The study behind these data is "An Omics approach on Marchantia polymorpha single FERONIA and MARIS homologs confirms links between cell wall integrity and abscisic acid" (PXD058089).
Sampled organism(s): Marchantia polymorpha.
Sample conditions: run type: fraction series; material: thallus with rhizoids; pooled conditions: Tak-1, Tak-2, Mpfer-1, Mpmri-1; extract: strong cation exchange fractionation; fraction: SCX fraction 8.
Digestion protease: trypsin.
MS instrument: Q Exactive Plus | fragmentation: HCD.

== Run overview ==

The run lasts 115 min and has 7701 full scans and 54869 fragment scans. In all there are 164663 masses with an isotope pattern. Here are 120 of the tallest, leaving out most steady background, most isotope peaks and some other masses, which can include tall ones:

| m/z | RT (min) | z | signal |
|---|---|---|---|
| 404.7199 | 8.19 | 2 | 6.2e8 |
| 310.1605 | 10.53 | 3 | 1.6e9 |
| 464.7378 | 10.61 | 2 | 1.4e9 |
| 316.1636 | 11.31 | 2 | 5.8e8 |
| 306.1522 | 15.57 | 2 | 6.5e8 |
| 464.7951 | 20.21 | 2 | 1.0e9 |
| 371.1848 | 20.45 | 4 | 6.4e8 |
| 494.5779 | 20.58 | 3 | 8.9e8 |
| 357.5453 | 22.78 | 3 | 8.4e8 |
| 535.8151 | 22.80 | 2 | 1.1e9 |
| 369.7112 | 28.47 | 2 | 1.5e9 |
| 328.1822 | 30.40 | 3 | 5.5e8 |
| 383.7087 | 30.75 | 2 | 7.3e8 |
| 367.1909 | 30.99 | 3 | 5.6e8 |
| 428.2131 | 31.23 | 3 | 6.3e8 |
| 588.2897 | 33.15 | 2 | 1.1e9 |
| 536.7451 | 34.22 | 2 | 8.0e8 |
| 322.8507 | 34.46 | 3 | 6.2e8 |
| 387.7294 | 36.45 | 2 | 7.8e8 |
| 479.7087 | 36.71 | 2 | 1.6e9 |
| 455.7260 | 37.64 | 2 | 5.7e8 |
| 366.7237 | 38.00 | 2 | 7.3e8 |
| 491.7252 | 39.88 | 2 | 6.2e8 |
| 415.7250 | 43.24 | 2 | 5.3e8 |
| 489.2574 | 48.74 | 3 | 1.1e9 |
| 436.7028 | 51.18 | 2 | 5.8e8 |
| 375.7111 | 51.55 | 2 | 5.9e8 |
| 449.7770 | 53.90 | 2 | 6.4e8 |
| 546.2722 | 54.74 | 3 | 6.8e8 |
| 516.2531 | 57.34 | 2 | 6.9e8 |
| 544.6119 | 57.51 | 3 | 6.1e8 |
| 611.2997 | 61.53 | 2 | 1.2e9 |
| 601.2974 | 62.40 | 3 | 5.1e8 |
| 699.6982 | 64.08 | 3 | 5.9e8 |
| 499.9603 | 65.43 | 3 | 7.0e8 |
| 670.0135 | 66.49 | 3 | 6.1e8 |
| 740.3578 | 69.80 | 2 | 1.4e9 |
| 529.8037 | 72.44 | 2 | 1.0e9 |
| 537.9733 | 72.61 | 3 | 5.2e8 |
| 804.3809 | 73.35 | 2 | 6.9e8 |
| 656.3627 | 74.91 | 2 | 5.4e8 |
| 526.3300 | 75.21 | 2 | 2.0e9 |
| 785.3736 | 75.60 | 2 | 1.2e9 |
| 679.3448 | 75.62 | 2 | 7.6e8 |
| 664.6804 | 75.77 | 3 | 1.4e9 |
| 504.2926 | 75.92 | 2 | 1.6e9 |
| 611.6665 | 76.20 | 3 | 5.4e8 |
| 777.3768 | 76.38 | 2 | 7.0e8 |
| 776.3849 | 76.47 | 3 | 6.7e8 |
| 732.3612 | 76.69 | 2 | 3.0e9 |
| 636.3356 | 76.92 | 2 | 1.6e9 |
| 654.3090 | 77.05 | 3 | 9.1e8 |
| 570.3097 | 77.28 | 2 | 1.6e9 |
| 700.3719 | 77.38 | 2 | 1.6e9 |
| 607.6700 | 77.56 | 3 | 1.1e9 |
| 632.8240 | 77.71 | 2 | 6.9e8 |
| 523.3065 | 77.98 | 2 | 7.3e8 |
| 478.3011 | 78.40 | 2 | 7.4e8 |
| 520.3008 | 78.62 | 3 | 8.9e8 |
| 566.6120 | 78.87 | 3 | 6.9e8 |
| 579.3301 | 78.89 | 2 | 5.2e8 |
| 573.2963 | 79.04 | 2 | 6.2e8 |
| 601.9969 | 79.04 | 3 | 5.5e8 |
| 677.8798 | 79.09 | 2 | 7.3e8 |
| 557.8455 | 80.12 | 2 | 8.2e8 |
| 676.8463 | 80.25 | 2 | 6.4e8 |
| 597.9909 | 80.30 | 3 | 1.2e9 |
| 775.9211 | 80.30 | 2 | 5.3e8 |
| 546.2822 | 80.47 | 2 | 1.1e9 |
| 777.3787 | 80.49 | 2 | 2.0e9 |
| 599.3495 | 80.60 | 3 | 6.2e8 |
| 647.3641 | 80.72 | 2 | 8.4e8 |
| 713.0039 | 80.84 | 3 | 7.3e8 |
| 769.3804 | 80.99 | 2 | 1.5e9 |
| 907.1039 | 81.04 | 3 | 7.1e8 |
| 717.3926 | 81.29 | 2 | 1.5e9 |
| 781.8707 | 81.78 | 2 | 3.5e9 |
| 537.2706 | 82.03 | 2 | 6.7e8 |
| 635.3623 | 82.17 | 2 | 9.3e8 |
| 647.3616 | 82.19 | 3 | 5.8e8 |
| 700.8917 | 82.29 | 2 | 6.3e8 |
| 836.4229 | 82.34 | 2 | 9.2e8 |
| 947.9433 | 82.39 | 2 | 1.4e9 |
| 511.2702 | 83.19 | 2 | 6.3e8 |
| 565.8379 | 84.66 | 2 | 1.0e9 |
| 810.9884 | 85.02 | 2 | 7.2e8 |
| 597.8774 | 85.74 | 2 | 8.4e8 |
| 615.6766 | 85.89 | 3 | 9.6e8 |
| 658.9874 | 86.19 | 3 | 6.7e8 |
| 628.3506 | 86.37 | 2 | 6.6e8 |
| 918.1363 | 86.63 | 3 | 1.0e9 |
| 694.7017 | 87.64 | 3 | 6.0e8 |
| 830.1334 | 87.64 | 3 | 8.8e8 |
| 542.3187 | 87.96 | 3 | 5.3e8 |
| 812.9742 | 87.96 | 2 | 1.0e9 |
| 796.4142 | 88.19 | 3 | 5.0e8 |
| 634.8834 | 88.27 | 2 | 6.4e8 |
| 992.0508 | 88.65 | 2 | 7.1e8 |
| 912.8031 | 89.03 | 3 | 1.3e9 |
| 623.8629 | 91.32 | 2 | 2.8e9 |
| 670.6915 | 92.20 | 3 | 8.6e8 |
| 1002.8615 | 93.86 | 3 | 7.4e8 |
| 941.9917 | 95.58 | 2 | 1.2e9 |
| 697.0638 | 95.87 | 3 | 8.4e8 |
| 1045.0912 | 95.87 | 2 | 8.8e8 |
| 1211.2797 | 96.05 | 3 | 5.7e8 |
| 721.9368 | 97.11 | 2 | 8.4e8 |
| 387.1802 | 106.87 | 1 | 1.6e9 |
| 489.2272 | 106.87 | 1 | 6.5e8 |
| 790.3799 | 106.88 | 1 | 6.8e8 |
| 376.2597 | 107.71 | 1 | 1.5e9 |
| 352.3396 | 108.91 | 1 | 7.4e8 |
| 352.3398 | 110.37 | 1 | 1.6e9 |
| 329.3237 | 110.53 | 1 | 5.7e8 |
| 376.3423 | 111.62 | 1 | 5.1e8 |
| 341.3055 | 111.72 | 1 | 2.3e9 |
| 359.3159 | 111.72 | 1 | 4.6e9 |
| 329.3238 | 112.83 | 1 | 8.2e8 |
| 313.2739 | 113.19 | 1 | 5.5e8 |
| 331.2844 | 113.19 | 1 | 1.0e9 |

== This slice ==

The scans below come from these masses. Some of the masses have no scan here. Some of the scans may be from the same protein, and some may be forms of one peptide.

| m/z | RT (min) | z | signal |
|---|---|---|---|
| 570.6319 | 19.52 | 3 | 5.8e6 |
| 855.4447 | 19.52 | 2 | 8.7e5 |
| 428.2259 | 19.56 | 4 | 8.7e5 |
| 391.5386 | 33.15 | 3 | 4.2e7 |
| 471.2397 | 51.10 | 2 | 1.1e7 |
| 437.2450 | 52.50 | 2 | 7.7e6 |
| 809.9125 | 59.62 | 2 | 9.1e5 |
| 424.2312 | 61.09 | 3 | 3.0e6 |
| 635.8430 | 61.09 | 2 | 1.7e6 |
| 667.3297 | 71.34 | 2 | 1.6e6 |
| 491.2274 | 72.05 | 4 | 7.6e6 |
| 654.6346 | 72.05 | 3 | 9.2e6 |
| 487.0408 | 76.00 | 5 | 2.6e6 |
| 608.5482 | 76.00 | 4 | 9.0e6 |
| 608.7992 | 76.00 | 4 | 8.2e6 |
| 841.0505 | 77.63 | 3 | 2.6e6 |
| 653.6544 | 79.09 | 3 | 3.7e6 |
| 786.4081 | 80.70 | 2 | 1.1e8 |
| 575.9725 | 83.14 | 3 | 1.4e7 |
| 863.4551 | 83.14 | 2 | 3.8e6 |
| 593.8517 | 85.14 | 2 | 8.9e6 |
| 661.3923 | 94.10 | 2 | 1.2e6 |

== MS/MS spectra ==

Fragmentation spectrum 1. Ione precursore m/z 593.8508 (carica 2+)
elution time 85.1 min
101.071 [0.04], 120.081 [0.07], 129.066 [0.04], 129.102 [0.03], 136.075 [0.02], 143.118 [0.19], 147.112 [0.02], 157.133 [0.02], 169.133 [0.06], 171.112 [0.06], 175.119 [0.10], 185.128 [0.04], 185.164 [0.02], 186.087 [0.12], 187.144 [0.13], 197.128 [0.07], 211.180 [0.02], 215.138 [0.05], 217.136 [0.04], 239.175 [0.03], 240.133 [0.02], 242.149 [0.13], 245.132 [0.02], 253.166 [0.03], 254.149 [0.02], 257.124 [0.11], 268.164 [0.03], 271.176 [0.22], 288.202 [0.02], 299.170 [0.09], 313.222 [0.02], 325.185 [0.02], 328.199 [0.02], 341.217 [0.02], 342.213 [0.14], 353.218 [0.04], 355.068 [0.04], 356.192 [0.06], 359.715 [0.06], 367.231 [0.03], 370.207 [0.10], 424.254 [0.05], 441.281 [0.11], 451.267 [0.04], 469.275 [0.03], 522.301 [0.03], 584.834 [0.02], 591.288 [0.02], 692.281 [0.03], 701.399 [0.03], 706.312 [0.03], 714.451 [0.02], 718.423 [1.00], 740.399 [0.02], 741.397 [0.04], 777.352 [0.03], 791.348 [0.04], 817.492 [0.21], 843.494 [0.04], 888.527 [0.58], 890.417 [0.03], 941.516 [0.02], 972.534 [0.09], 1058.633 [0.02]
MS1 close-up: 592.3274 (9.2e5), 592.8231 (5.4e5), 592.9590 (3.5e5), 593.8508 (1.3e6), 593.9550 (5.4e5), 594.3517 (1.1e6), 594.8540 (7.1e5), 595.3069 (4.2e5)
Peptide candidates: {"GAGIAVPVFSLR": "very strong"}
Fragment matches: 718.423 (y6), 888.527 (y8), 271.176 (y2-17), 817.492 (y7), 143.118 (internal GI-28), 342.213 (a5), 242.149 (internal AGI), 186.087 (b3), 441.281 (a6), 370.207 (b5), 175.119 (y1), 299.170 (b4), 197.128 (internal VP), 120.081 (imm(F)), 169.133 (internal VP-28), 171.112 (internal GI), 359.715 (y6^2), 129.066 (b2), 451.267 (b6-18), 185.128 (internal IA), 101.071 (a2), 367.231 (internal AVPV), 469.275 (b6), 522.301 (y4), 701.399 (y6-17), 268.164 (internal AVP), 157.133 (internal IA-28), 1058.633 (y10), 288.202 (y2), 341.217 (internal GIAV)

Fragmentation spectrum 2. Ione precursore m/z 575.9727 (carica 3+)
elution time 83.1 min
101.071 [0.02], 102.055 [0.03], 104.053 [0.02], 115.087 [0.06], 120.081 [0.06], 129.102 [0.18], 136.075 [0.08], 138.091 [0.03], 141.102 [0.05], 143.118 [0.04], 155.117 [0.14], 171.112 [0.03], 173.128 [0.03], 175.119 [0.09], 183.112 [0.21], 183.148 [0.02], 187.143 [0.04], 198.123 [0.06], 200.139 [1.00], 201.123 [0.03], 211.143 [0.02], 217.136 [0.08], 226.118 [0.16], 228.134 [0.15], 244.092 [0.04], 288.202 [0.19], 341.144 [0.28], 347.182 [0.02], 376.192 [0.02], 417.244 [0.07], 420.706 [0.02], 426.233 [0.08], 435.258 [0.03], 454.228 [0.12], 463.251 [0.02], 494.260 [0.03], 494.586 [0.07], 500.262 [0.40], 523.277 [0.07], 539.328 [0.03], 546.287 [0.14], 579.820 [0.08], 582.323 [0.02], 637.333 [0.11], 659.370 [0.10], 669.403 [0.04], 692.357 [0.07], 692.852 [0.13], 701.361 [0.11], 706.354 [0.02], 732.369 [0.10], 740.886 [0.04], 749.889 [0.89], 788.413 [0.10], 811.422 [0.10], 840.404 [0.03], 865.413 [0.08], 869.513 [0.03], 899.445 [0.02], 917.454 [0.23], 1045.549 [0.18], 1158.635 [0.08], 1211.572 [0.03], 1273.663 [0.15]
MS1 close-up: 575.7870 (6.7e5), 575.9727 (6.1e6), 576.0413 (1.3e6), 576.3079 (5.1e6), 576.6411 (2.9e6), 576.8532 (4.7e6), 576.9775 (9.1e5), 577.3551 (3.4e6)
Peptide candidates: {"NLPQDIKEEIEEIR": "very strong"}
Fragment matches: 200.139 (a2), 749.889 (y12^2), 500.262 (y12^3), 341.144 (internal PQD), 917.454 (y7), 288.202 (y2), 1045.549 (y8), 226.118 (internal PQ), 228.134 (b2), 1273.663 (y10), 546.287 (y4), 692.852 (y11-17^2), 454.228 (internal LPQD), 637.333 (y10^2), 701.361 (y11^2), 659.370 (y5), 788.413 (y6), 175.119 (y1), 579.820 (y9^2), 1158.635 (y9), 692.357 (y11-18^2), 523.277 (y8^2), 417.244 (y3), 198.123 (internal PQ-28), 740.886 (y12-18^2), 244.092 (internal QD), 102.055 (imm(E)), 183.148 (internal LP-28), 899.445 (y7-18), 211.143 (internal LP), 582.323 (internal PQDIK), 101.071 (imm(Q))

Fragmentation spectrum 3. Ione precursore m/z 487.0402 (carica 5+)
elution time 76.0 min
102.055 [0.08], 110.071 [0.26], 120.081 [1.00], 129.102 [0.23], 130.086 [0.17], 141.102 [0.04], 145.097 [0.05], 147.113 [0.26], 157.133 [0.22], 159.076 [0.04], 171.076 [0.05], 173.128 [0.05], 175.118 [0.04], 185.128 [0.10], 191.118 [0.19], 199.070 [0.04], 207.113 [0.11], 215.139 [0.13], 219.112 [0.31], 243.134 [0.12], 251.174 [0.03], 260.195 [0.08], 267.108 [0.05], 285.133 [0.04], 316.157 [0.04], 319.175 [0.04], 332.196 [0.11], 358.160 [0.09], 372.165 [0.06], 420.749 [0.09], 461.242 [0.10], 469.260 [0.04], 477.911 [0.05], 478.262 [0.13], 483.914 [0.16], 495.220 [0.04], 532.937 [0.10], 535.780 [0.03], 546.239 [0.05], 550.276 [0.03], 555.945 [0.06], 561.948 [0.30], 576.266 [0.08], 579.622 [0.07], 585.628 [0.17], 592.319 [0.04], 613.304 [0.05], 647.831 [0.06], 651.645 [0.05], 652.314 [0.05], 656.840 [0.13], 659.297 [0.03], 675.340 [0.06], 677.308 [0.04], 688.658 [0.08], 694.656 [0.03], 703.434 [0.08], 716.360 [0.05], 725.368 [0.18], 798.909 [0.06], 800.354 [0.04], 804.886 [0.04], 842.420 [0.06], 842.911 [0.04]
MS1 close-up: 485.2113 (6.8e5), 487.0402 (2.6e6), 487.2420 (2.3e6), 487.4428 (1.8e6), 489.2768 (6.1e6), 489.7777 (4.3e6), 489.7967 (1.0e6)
Peptide candidates: {"FALEDTASFHELDDHSKEVLK": "very strong"}
Fragment matches: 120.081 (imm(F)), 219.112 (b2), 561.948 (y14^3), 110.071 (imm(H)), 147.113 (y1), 129.102 (y1-18), 157.133 (internal AL-28), 191.118 (a2), 725.368 (y12^2), 130.086 (y1-17), 585.628 (y15^3), 483.914 (y12^3), 215.139 (internal LE-28), 656.840 (y11^2), 478.262 (y8^2), 243.134 (internal LE), 332.196 (b3), 185.128 (internal AL), 461.242 (b4), 532.937 (y13^3), 420.749 (y7^2), 358.160 (internal LED), 102.055 (imm(E)), 576.266 (b5), 703.434 (y6), 260.195 (y2), 798.909 (y13^2), 842.420 (y14^2), 647.831 (y11-18^2), 372.165 (internal SFH), 267.108 (internal HE), 716.360 (y12-18^2), 677.308 (b6), 592.319 (y10^2), 159.076 (internal AS), 319.175 (y8^3), 285.133 (internal FH), 495.220 (internal HELD), 469.260 (y8-18^2), 535.780 (y9^2), 659.297 (b6-18)

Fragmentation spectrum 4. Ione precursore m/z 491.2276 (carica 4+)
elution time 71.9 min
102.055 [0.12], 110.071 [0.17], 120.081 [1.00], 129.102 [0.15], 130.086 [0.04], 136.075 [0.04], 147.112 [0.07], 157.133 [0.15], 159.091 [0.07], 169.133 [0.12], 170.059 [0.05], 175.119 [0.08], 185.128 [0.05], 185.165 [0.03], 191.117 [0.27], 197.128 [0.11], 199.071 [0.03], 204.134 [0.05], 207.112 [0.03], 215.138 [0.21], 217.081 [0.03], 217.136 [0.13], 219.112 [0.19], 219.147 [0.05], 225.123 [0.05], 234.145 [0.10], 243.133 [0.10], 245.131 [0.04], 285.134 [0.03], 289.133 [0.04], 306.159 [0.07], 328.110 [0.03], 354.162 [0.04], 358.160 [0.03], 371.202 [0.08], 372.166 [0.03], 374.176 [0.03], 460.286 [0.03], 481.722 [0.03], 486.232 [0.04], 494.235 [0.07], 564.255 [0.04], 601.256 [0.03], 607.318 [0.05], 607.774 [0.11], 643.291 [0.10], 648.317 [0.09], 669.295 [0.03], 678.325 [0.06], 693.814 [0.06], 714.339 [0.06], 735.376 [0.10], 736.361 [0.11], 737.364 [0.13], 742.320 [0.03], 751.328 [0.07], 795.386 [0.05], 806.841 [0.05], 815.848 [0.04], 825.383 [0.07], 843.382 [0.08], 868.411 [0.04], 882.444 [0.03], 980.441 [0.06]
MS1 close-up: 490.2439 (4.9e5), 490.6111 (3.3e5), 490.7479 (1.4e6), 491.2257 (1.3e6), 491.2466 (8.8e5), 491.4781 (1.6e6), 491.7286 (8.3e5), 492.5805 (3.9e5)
Relative to scan 3, this peptide measures about 469.28 Da lighter. The peaks in common include that scan's b2 and y1. Moved by the same mass, divided by the ion's charge: that scan's y6 to 234.145 (y2 here), y13^2 to 564.255 (y9^2 here), y14^2 to 607.774 (y10^2 here).
Peptide candidates: {"FALEDTASFHELDDHSK": "very strong"}
Fragment matches: 120.081 (imm(F)), 191.117 (a2), 215.138 (internal LE-28), 219.112 (b2), 110.071 (imm(H)), 129.102 (y1-18), 157.133 (internal AL-28), 102.055 (imm(E)), 607.774 (y10^2), 234.145 (y2), 243.133 (internal LE), 643.291 (y11^2), 843.382 (y7), 371.202 (y3), 147.112 (y1), 751.328 (y13^2), 980.441 (y8), 693.814 (y12^2), 714.339 (y6), 806.841 (y14-18^2), 185.128 (internal AL), 225.123 (internal LE-18), 130.086 (y1-17), 815.848 (y14^2), 486.232 (y4), 564.255 (y9^2), 372.166 (internal SFH), 742.320 (y13-18^2), 358.160 (internal LED), 217.081 (internal DT), 199.071 (internal DT-18), 481.722 (y8-18^2), 601.256 (y5), 285.134 (internal FH)
Probably mixed in: LMELGFDR/2 at m/z 490.75, with 175.119 (y1), 245.131 (b2), 374.176 (b3), 494.235 (y4), 607.318 (y5), 736.361 (y6)

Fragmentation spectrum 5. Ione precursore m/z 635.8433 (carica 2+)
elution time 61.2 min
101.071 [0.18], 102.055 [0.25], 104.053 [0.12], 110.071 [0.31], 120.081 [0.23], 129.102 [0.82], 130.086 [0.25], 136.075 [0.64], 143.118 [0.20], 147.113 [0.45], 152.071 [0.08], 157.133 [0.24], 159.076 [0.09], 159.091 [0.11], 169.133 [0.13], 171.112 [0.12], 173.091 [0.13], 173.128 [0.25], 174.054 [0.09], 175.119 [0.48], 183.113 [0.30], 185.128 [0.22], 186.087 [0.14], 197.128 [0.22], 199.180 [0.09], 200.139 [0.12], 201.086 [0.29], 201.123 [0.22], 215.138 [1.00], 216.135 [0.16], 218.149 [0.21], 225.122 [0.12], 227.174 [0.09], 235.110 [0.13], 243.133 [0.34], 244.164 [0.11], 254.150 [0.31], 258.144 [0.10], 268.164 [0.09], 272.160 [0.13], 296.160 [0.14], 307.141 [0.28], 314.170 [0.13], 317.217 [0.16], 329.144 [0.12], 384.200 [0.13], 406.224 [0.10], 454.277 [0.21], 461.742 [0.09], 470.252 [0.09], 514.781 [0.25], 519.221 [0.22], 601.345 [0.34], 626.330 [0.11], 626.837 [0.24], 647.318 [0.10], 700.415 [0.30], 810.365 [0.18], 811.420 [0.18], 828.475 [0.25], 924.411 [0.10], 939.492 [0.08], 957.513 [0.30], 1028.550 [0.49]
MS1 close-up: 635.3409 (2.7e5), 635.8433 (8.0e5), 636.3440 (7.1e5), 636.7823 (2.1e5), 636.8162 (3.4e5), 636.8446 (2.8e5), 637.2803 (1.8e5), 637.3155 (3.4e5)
Peptide candidates: {"ELAEQVFHVAK": "very strong"}
Fragment matches: 215.138 (a2), 129.102 (y1-18), 1028.550 (y9), 147.113 (y1), 243.133 (b2), 601.345 (y5), 110.071 (imm(H)), 700.415 (y6), 957.513 (y8), 201.086 (internal AE), 514.781 (y9^2), 102.055 (a1), 828.475 (y7), 130.086 (y1-17), 157.133 (internal LA-28), 626.837 (precursor-18^2), 120.081 (imm(F)), 201.123 (y2-17), 185.128 (internal LA), 454.277 (y4), 218.149 (y2), 143.118 (internal VA-28), 101.071 (imm(Q)), 317.217 (y3), 296.160 (b3-18), 314.170 (b3), 173.091 (internal AE-28), 384.200 (internal VFH), 171.112 (internal VA), 200.139 (y2-18), 225.122 (b2-18), 329.144 (internal AEQ), 406.224 (y7-17^2), 470.252 (y8-18^2)

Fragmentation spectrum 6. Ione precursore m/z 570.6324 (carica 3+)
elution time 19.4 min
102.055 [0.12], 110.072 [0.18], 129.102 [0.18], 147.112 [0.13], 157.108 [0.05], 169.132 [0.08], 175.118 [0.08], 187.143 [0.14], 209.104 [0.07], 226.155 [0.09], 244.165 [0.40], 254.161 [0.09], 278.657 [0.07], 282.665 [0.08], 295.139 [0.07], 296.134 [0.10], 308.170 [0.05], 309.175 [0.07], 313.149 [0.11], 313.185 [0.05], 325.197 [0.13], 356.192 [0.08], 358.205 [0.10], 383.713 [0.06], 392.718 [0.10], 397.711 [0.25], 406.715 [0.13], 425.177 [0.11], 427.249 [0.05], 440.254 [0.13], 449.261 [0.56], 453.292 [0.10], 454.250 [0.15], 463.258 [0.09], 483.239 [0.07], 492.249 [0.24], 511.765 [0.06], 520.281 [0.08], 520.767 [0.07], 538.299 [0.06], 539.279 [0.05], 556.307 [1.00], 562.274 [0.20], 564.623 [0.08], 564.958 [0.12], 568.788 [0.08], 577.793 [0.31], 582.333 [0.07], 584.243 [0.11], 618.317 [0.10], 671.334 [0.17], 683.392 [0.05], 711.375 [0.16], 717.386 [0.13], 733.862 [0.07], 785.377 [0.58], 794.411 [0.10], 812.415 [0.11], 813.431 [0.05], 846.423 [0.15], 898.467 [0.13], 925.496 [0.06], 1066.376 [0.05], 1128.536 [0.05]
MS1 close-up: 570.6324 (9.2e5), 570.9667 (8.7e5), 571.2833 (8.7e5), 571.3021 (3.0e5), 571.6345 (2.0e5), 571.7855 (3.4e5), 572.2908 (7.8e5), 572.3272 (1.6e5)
Peptide candidates: {"RPAKEETINDPTNPK": "very strong"}
Fragment matches: 556.307 (y5), 785.377 (y7), 244.165 (y2), 577.793 (b10^2), 397.711 (b7-18^2), 129.102 (y1-18), 671.334 (y6), 711.375 (b6), 454.250 (b8-18^2), 406.715 (b7^2), 898.467 (y8), 325.197 (b3), 147.112 (y1), 564.958 (precursor-17^3), 102.055 (imm(E)), 313.149 (internal PTN), 453.292 (b4), 358.205 (y3), 794.411 (b7-18), 226.155 (y2-18), 254.161 (b2), 463.258 (b8^2), 564.623 (precursor-18^3), 568.788 (b10-18^2), 520.281 (b9^2), 282.665 (b5-18^2), 356.192 (b6^2), 582.333 (b5), 733.862 (b13^2), 278.657 (y5^2), 295.139 (internal PTN-18), 511.765 (b9-17^2), 538.299 (y5-18), 308.170 (b3-17), 539.279 (y5-17)

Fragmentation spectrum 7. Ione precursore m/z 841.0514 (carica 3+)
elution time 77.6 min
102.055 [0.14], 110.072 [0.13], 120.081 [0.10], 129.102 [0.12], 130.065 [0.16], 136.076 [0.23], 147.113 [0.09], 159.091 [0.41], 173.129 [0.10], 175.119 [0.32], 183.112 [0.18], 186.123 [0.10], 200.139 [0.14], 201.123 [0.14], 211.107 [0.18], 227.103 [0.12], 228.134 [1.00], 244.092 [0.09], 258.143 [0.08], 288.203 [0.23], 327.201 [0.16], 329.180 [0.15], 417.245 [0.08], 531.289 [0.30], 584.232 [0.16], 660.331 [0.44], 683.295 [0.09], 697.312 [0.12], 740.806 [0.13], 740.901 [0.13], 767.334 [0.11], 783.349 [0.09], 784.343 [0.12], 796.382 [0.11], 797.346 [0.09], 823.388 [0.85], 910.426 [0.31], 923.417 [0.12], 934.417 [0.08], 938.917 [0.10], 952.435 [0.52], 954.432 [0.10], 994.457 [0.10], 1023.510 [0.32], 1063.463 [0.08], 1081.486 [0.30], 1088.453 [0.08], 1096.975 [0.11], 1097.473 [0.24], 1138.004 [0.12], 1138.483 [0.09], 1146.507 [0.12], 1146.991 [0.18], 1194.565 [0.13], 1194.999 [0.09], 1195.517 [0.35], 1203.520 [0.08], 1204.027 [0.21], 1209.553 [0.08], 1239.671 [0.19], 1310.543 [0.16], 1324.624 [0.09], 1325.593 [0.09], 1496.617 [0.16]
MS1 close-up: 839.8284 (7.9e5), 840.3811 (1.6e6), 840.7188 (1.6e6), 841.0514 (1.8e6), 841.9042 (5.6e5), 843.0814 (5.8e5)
Peptide candidates: {"INVTSEHEIWDNEEYENELR as its M+2 isotope": "very strong"}
Fragment matches: 228.134 (b2), 823.388 (y6), 952.435 (y7), 660.331 (y5), 159.091 (imm(W)), 1195.517 (y9), 1023.510 (b9), 175.119 (y1), 910.426 (b8), 1081.486 (y8), 531.289 (y4), 1097.473 (y17^2 isotope), 136.076 (imm(Y)), 288.203 (y2), 1204.027 (y19^2 isotope), 183.112 (internal VT-18), 211.107 (b2-17), 1496.617 (y11), 1310.543 (y10), 327.201 (b3), 201.123 (internal VT), 200.139 (a2), 102.055 (imm(E)), 110.072 (imm(H)), 784.343 (b13^2), 1146.507 (y18^2), 1138.004 (y18-17^2), 1096.975 (y17^2), 173.129 (internal VT-28), 1324.624 (b11), 244.092 (internal NE), 1194.999 (y19-17^2), 417.245 (y3), 934.417 (y7-18), 1203.520 (y19^2), 1063.463 (y8-18), 1088.453 (y17-17^2)

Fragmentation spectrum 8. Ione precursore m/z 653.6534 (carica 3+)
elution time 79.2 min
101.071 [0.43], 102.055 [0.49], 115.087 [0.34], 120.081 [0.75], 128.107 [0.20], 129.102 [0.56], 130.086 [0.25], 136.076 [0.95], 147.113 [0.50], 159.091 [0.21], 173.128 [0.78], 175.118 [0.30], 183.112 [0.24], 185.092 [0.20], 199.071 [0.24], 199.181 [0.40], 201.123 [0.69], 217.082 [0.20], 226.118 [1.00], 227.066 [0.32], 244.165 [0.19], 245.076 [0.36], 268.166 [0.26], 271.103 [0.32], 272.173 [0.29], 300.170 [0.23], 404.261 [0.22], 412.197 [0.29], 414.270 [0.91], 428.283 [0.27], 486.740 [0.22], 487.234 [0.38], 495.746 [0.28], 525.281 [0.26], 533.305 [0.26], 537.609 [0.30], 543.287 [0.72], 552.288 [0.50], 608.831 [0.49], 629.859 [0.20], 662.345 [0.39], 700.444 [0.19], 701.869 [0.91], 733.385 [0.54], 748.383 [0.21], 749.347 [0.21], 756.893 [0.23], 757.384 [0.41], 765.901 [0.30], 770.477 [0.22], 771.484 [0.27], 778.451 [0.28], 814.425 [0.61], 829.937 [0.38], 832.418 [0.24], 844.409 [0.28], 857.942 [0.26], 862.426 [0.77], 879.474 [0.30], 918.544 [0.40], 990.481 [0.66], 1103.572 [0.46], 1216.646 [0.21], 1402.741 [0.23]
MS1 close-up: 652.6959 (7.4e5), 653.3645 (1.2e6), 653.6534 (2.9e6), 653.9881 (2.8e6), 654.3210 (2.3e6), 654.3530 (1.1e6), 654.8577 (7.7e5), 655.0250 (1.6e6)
Peptide candidates: {"EDSPQWLIQEAEETRK": "very strong"}
Fragment matches: 226.118 (internal PQ), 701.869 (y11^2), 862.426 (y7), 543.287 (y9-18^2), 990.481 (y8), 814.425 (y13^2), 129.102 (y1-18), 733.385 (y6), 147.113 (y1), 552.288 (y9^2), 102.055 (a1), 608.831 (y10^2), 1103.572 (y9), 101.071 (imm(Q)), 757.384 (y12-17^2), 662.345 (y5), 487.234 (y8-17^2), 245.076 (b2), 227.066 (b2-18), 765.901 (y12^2), 412.197 (internal PQW), 272.173 (internal WL-28), 844.409 (y7-18), 495.746 (y8^2), 525.281 (internal PQWL), 857.942 (y14^2), 533.305 (y4), 130.086 (y1-17), 300.170 (internal WL), 1402.741 (y11), 756.893 (y12-18^2), 486.740 (y8-18^2), 404.261 (y3), 1216.646 (y10), 159.091 (imm(W)), 217.082 (a2), 185.092 (internal SP)

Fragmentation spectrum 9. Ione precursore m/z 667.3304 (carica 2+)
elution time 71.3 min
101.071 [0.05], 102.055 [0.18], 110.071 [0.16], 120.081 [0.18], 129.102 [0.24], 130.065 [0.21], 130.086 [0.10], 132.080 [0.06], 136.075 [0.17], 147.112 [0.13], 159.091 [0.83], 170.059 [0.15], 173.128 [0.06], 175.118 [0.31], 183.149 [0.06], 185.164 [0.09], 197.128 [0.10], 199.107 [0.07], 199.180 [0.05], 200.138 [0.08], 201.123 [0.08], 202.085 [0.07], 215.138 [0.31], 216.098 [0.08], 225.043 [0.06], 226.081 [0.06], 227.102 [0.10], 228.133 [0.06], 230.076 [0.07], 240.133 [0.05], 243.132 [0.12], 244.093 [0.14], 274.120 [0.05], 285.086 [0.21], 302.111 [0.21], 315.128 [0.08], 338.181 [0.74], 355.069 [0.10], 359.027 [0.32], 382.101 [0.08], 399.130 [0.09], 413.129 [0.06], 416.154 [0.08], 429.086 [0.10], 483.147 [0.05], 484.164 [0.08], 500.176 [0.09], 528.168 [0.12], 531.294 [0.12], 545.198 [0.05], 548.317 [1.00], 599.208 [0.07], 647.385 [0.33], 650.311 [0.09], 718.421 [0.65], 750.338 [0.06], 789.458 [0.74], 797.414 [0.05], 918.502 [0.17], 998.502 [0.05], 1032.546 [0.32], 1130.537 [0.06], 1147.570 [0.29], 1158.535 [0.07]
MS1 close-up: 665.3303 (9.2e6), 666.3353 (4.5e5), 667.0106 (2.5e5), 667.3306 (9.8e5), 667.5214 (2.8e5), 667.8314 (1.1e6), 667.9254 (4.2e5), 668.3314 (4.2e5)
Peptide candidates: {"WDNEAAVPLYR": "very strong"}
Fragment matches: 548.317 (y4), 159.091 (imm(W)), 338.181 (y2), 789.458 (y7), 718.421 (y6), 647.385 (y5), 1032.546 (y9), 175.118 (y1), 1147.570 (y10), 302.111 (b2), 102.055 (imm(E)), 918.502 (y8), 136.075 (imm(Y)), 244.093 (internal NE), 528.168 (b4-17), 531.294 (y4-17), 197.128 (internal VP), 399.130 (b3-17), 315.128 (internal NEA), 416.154 (b3), 216.098 (internal NE-28), 599.208 (b5-17), 230.076 (internal DN), 1130.537 (y10-17), 226.081 (internal NE-18), 274.120 (a2), 545.198 (b4)

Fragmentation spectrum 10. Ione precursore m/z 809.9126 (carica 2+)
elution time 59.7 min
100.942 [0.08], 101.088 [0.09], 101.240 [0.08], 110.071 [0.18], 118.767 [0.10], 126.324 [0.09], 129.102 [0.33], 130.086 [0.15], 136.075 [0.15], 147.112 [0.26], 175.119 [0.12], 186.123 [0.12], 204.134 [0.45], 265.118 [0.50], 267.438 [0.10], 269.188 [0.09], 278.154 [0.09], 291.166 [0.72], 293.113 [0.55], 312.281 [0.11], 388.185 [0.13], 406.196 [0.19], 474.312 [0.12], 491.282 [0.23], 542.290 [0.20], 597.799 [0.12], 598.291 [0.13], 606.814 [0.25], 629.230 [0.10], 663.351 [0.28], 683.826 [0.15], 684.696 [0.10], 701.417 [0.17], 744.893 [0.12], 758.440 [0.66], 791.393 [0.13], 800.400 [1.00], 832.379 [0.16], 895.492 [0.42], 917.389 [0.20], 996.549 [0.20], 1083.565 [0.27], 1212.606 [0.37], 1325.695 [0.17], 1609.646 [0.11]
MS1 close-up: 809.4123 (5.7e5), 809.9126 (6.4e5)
Peptide candidates: {"EYLESTHGPLSISGK as its M+1 isotope": "very strong"}
Fragment matches: 800.400 (precursor-18^2), 291.166 (y3), 758.440 (y8), 293.113 (b2), 265.118 (a2), 204.134 (y2), 895.492 (y9), 1212.606 (y12), 129.102 (y1-18), 663.351 (y13^2), 1083.565 (y11), 147.112 (y1), 606.814 (y12^2), 491.282 (y5), 996.549 (y10), 542.290 (y11^2), 917.389 (b8), 406.196 (b3), 110.071 (imm(H)), 701.417 (y7), 1325.695 (y13), 136.075 (imm(Y)), 130.086 (y1-17), 598.291 (y12-17^2), 388.185 (b3-18), 744.893 (y14^2), 597.799 (y12-18^2), 186.123 (y2-18)

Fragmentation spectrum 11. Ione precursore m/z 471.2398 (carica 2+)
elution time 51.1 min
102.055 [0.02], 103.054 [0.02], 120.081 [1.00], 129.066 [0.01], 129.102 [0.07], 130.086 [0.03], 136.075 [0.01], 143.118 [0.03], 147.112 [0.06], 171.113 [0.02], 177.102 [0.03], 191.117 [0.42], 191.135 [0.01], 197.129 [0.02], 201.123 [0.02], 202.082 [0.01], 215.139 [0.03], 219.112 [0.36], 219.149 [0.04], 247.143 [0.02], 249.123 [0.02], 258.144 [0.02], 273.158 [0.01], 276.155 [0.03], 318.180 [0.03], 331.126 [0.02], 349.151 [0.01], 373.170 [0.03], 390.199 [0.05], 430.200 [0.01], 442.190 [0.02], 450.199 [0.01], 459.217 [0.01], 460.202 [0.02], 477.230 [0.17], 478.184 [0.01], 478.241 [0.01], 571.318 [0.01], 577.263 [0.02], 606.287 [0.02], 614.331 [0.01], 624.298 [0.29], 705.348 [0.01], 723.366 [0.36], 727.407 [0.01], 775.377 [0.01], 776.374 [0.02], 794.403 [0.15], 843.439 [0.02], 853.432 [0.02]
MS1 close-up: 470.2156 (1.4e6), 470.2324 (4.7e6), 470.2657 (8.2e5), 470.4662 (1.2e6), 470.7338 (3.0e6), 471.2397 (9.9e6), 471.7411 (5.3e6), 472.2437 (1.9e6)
Peptide candidates: {"FAVFSNEK": "very strong"}
Fragment matches: 120.081 (imm(F)), 191.117 (a2), 219.112 (b2), 723.366 (y6), 624.298 (y5), 477.230 (y4), 794.403 (y7), 129.102 (y1-18), 147.112 (y1), 390.199 (y3), 219.149 (internal VF-28), 130.086 (y1-17), 373.170 (y3-17), 318.180 (b3), 143.118 (internal AV-28), 276.155 (y2), 258.144 (y2-18), 460.202 (y4-17), 331.126 (internal SNE), 102.055 (imm(E)), 247.143 (internal VF), 606.287 (y5-18), 171.113 (internal AV), 705.348 (y6-18), 349.151 (internal FSN), 202.082 (internal SN), 459.217 (y4-18)

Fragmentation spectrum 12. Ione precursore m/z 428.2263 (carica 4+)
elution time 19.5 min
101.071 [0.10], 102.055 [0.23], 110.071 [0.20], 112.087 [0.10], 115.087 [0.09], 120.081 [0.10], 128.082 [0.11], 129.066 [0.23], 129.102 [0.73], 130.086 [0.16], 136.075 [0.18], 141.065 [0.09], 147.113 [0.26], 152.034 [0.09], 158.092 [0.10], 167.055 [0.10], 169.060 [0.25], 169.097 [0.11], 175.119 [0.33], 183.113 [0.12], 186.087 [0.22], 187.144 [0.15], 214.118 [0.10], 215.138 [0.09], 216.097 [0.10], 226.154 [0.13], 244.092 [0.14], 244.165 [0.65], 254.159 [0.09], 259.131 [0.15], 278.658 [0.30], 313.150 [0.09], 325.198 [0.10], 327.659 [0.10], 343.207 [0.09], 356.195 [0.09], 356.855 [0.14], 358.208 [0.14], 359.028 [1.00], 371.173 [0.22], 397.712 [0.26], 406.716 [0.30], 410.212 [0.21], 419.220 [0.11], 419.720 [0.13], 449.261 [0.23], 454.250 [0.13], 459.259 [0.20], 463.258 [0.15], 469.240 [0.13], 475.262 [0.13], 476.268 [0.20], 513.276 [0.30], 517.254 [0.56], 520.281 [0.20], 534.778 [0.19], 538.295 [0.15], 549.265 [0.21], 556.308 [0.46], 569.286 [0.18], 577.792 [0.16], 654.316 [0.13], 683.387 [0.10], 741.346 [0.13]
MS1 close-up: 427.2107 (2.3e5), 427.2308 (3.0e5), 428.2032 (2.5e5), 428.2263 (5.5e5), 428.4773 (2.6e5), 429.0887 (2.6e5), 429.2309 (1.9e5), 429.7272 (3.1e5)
The same neutral mass as scan 6, at another charge and at about the same time. Shared peaks include scan 6's b8^2, b9^2, b10^2, y1, y2, y3, y5 and y5^2.
Peptide candidates: {"RPAKEETINDPTNPK": "very strong"}
Fragment matches: 129.102 (y1-18), 244.165 (y2), 556.308 (y5), 278.658 (y5^2), 406.716 (b7^2), 397.712 (b7-18^2), 147.113 (y1), 102.055 (imm(E)), 520.281 (b9^2), 459.259 (y4), 577.792 (b10^2), 130.086 (y1-17), 538.295 (y5-18), 463.258 (b8^2), 358.208 (y3), 454.250 (b8-18^2), 226.154 (y2-18), 325.198 (b3), 112.087 (imm(R-17)), 327.659 (y6-17^2), 313.150 (internal PTN), 356.195 (b6^2), 254.159 (b2)

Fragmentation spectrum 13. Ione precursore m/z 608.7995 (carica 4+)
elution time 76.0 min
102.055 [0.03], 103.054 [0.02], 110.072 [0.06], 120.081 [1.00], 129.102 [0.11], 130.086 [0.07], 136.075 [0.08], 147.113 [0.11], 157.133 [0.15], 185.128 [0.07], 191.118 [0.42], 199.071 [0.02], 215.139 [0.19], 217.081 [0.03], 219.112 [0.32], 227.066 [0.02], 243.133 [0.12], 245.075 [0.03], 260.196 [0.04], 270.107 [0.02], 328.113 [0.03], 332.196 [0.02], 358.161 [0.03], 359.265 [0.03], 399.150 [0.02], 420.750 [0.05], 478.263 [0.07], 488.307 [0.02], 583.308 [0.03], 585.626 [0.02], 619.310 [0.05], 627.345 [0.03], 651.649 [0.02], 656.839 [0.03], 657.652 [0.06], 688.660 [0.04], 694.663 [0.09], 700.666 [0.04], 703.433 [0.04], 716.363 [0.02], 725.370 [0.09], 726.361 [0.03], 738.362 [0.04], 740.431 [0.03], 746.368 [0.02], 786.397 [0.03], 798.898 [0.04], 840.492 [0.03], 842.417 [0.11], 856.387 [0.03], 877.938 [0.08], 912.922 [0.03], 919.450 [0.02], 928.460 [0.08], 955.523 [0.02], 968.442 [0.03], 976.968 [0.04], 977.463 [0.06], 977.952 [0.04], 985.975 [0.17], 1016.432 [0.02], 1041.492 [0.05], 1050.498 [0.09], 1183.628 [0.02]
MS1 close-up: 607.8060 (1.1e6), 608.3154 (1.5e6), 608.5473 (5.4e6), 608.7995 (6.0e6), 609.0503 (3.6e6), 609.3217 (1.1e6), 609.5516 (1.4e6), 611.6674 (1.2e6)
Peptide candidates: {"FALEDTASFHELDDHSKEVLK as its M+1 isotope": "very strong"}
Fragment matches: 120.081 (imm(F)), 191.118 (a2), 219.112 (b2), 215.139 (internal LE-28), 985.975 (y17^2), 157.133 (internal AL-28), 243.133 (internal LE), 147.113 (y1), 842.417 (y14^2), 129.102 (y1-18), 725.370 (y12^2), 1050.498 (y18^2), 877.938 (y15^2), 928.460 (y16^2), 185.128 (internal AL), 478.263 (y8^2), 130.086 (y1-17), 110.072 (imm(H)), 657.652 (y17^3), 977.463 (y17-17^2), 1041.492 (y18-18^2), 619.310 (y16^3), 420.750 (y7^2), 260.196 (y2), 798.898 (y13^2), 976.968 (y17-18^2), 738.362 (y19^3), 703.433 (y6), 700.666 (y18^3), 840.492 (y7), 358.161 (internal LED), 102.055 (imm(E)), 217.081 (internal DT), 583.308 (y10-18^2), 359.265 (y3), 245.075 (internal ED), 656.839 (y11^2), 332.196 (b3), 955.523 (y8), 199.071 (internal DT-18), 585.626 (y15^3), 1183.628 (y10), 488.307 (y4), 919.450 (y16-18^2), 716.363 (y12-18^2), 227.066 (internal ED-18)

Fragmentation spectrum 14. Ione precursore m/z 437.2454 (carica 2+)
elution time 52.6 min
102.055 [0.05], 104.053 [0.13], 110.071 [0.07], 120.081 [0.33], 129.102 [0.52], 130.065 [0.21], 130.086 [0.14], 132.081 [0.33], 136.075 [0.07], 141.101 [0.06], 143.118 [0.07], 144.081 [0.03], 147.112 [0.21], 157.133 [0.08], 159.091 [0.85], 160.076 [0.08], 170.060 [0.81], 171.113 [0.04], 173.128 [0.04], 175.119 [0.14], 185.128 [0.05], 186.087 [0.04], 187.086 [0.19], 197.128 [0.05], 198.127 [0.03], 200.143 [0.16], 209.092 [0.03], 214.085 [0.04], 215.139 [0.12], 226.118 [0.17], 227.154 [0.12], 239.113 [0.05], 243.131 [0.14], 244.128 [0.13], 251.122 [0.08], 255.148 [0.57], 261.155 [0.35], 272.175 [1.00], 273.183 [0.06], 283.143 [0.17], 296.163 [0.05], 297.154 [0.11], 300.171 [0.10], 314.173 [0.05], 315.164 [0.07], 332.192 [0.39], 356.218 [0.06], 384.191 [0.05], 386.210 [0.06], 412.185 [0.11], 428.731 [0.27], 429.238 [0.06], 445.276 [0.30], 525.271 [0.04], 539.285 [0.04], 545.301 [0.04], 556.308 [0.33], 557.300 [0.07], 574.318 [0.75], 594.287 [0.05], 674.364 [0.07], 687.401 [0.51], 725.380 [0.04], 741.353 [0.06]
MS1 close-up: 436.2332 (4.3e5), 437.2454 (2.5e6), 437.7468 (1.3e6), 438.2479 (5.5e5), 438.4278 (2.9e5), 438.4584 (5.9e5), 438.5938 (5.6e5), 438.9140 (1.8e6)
Peptide candidates: {"WIEIANK": "very strong"}
Fragment matches: 272.175 (a2), 159.091 (imm(W)), 574.318 (y5), 129.102 (y1-18), 687.401 (y6), 332.192 (y3), 261.155 (y2), 556.308 (y5-18), 445.276 (y4), 428.731 (precursor-17^2), 147.112 (y1), 130.086 (y1-17), 243.131 (internal IE), 244.128 (y2-17), 215.139 (internal IE-28), 300.171 (b2), 157.133 (internal IA-28), 315.164 (y3-17), 356.218 (internal IEI), 185.128 (internal IA), 102.055 (imm(E)), 314.173 (internal EIA), 186.087 (internal AN)

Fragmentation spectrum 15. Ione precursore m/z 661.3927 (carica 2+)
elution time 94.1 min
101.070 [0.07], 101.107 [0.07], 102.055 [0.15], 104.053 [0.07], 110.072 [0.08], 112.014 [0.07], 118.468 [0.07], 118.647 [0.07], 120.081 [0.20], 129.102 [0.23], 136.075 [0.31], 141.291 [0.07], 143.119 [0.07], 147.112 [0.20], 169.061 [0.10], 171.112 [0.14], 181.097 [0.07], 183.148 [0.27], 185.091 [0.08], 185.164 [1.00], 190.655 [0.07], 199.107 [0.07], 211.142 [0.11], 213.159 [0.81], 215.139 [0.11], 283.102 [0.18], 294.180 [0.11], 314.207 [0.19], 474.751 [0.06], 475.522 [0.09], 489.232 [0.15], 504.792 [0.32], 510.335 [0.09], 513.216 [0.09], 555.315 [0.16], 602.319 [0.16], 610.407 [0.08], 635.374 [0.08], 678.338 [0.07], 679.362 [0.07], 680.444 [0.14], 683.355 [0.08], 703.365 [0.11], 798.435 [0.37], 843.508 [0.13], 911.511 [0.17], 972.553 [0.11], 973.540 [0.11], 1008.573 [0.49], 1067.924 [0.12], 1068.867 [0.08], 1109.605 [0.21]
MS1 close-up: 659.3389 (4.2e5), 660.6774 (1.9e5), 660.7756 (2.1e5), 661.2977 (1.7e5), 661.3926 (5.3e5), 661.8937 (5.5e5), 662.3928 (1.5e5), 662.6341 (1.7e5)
Peptide candidates: {"VITPIYDIIFK": "very strong"}
Fragment matches: 185.164 (a2), 213.159 (b2), 1008.573 (y8), 798.435 (y6), 504.792 (y8^2), 136.075 (imm(Y)), 183.148 (internal PI-28), 129.102 (y1-18), 147.112 (y1), 120.081 (imm(F)), 314.207 (b3), 911.511 (y7), 555.315 (y9^2), 602.319 (internal PIYDI), 489.232 (internal PIYD), 171.112 (internal TP-28), 294.180 (y2), 211.142 (internal PI), 215.139 (internal IT), 635.374 (y5), 101.107 (imm(K)), 199.107 (internal TP), 181.097 (internal TP-18)

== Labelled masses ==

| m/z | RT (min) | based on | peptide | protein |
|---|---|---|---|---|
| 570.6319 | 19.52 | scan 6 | RPAKEETINDPTNPK | 4-alpha-glucanotransferase (A0A176VMC8) |
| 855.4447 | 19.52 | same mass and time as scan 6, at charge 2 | RPAKEETINDPTNPK | 4-alpha-glucanotransferase (A0A176VMC8) |
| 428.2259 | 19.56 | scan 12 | RPAKEETINDPTNPK | 4-alpha-glucanotransferase (A0A176VMC8) |
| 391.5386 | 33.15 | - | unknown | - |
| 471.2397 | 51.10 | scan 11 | FAVFSNEK | 4-alpha-glucanotransferase (A0A176VMC8) |
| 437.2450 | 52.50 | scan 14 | WIEIANK | 4-alpha-glucanotransferase (A0A176VMC8) |
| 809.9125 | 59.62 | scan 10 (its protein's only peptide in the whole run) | EYLESTHGPLSISGK as its M+1 isotope | 1,3-beta-glucan synthase (A0AAF6B4H1) (rests on one peptide) |
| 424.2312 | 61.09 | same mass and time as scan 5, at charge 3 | ELAEQVFHVAK | DEAD-box RNA helicase (A0A176W4I0) |
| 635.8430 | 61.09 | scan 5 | ELAEQVFHVAK | DEAD-box RNA helicase (A0A176W4I0) |
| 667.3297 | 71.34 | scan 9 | WDNEAAVPLYR | 4-alpha-glucanotransferase (A0A176VMC8) |
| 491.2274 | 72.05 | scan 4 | FALEDTASFHELDDHSK | 4-alpha-glucanotransferase (A0A176VMC8) |
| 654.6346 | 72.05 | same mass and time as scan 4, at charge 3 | FALEDTASFHELDDHSK | 4-alpha-glucanotransferase (A0A176VMC8) |
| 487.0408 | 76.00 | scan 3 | FALEDTASFHELDDHSKEVLK | 4-alpha-glucanotransferase (A0A176VMC8) |
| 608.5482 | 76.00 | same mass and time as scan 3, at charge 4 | FALEDTASFHELDDHSKEVLK | 4-alpha-glucanotransferase (A0A176VMC8) |
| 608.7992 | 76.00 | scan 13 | FALEDTASFHELDDHSKEVLK as its M+1 isotope | 4-alpha-glucanotransferase (A0A176VMC8) |
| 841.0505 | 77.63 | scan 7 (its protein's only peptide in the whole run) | INVTSEHEIWDNEEYENELR as its M+2 isotope | 1,3-beta-glucan synthase (A0AAF6B4H1) (rests on one peptide) |
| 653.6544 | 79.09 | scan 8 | EDSPQWLIQEAEETRK | 4-alpha-glucanotransferase (A0A176VMC8) |
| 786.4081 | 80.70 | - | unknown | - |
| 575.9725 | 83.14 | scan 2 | NLPQDIKEEIEEIR | 4-alpha-glucanotransferase (A0A176VMC8) |
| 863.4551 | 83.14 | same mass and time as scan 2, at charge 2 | NLPQDIKEEIEEIR | 4-alpha-glucanotransferase (A0A176VMC8) |
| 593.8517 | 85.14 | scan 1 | GAGIAVPVFSLR | 4-alpha-glucanotransferase (A0A176VMC8) |
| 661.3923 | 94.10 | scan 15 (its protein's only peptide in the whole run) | VITPIYDIIFK | 1,3-beta-glucan synthase (A0AAF6B4H1) (rests on one peptide) |

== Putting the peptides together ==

- Scans 1, 2, 3, 4, 6, 8, 9, 11, 12, 13 and 14: 9 peptides of 4-alpha-glucanotransferase (AXG93_1175s1080, A0A176VMC8). These scans cover residues 198-208, 277-288, 357-370, 443-450, 633-639, 669-684, 709-729 and 888-902 of its 1003 residues.
- Scans 7, 10 and 15: 3 peptides of 1,3-beta-glucan synthase (Mp_3g24830, A0AAF6B4H1). These scans cover residues 469-479, 1073-1087 and 1217-1236 of its 2015 residues.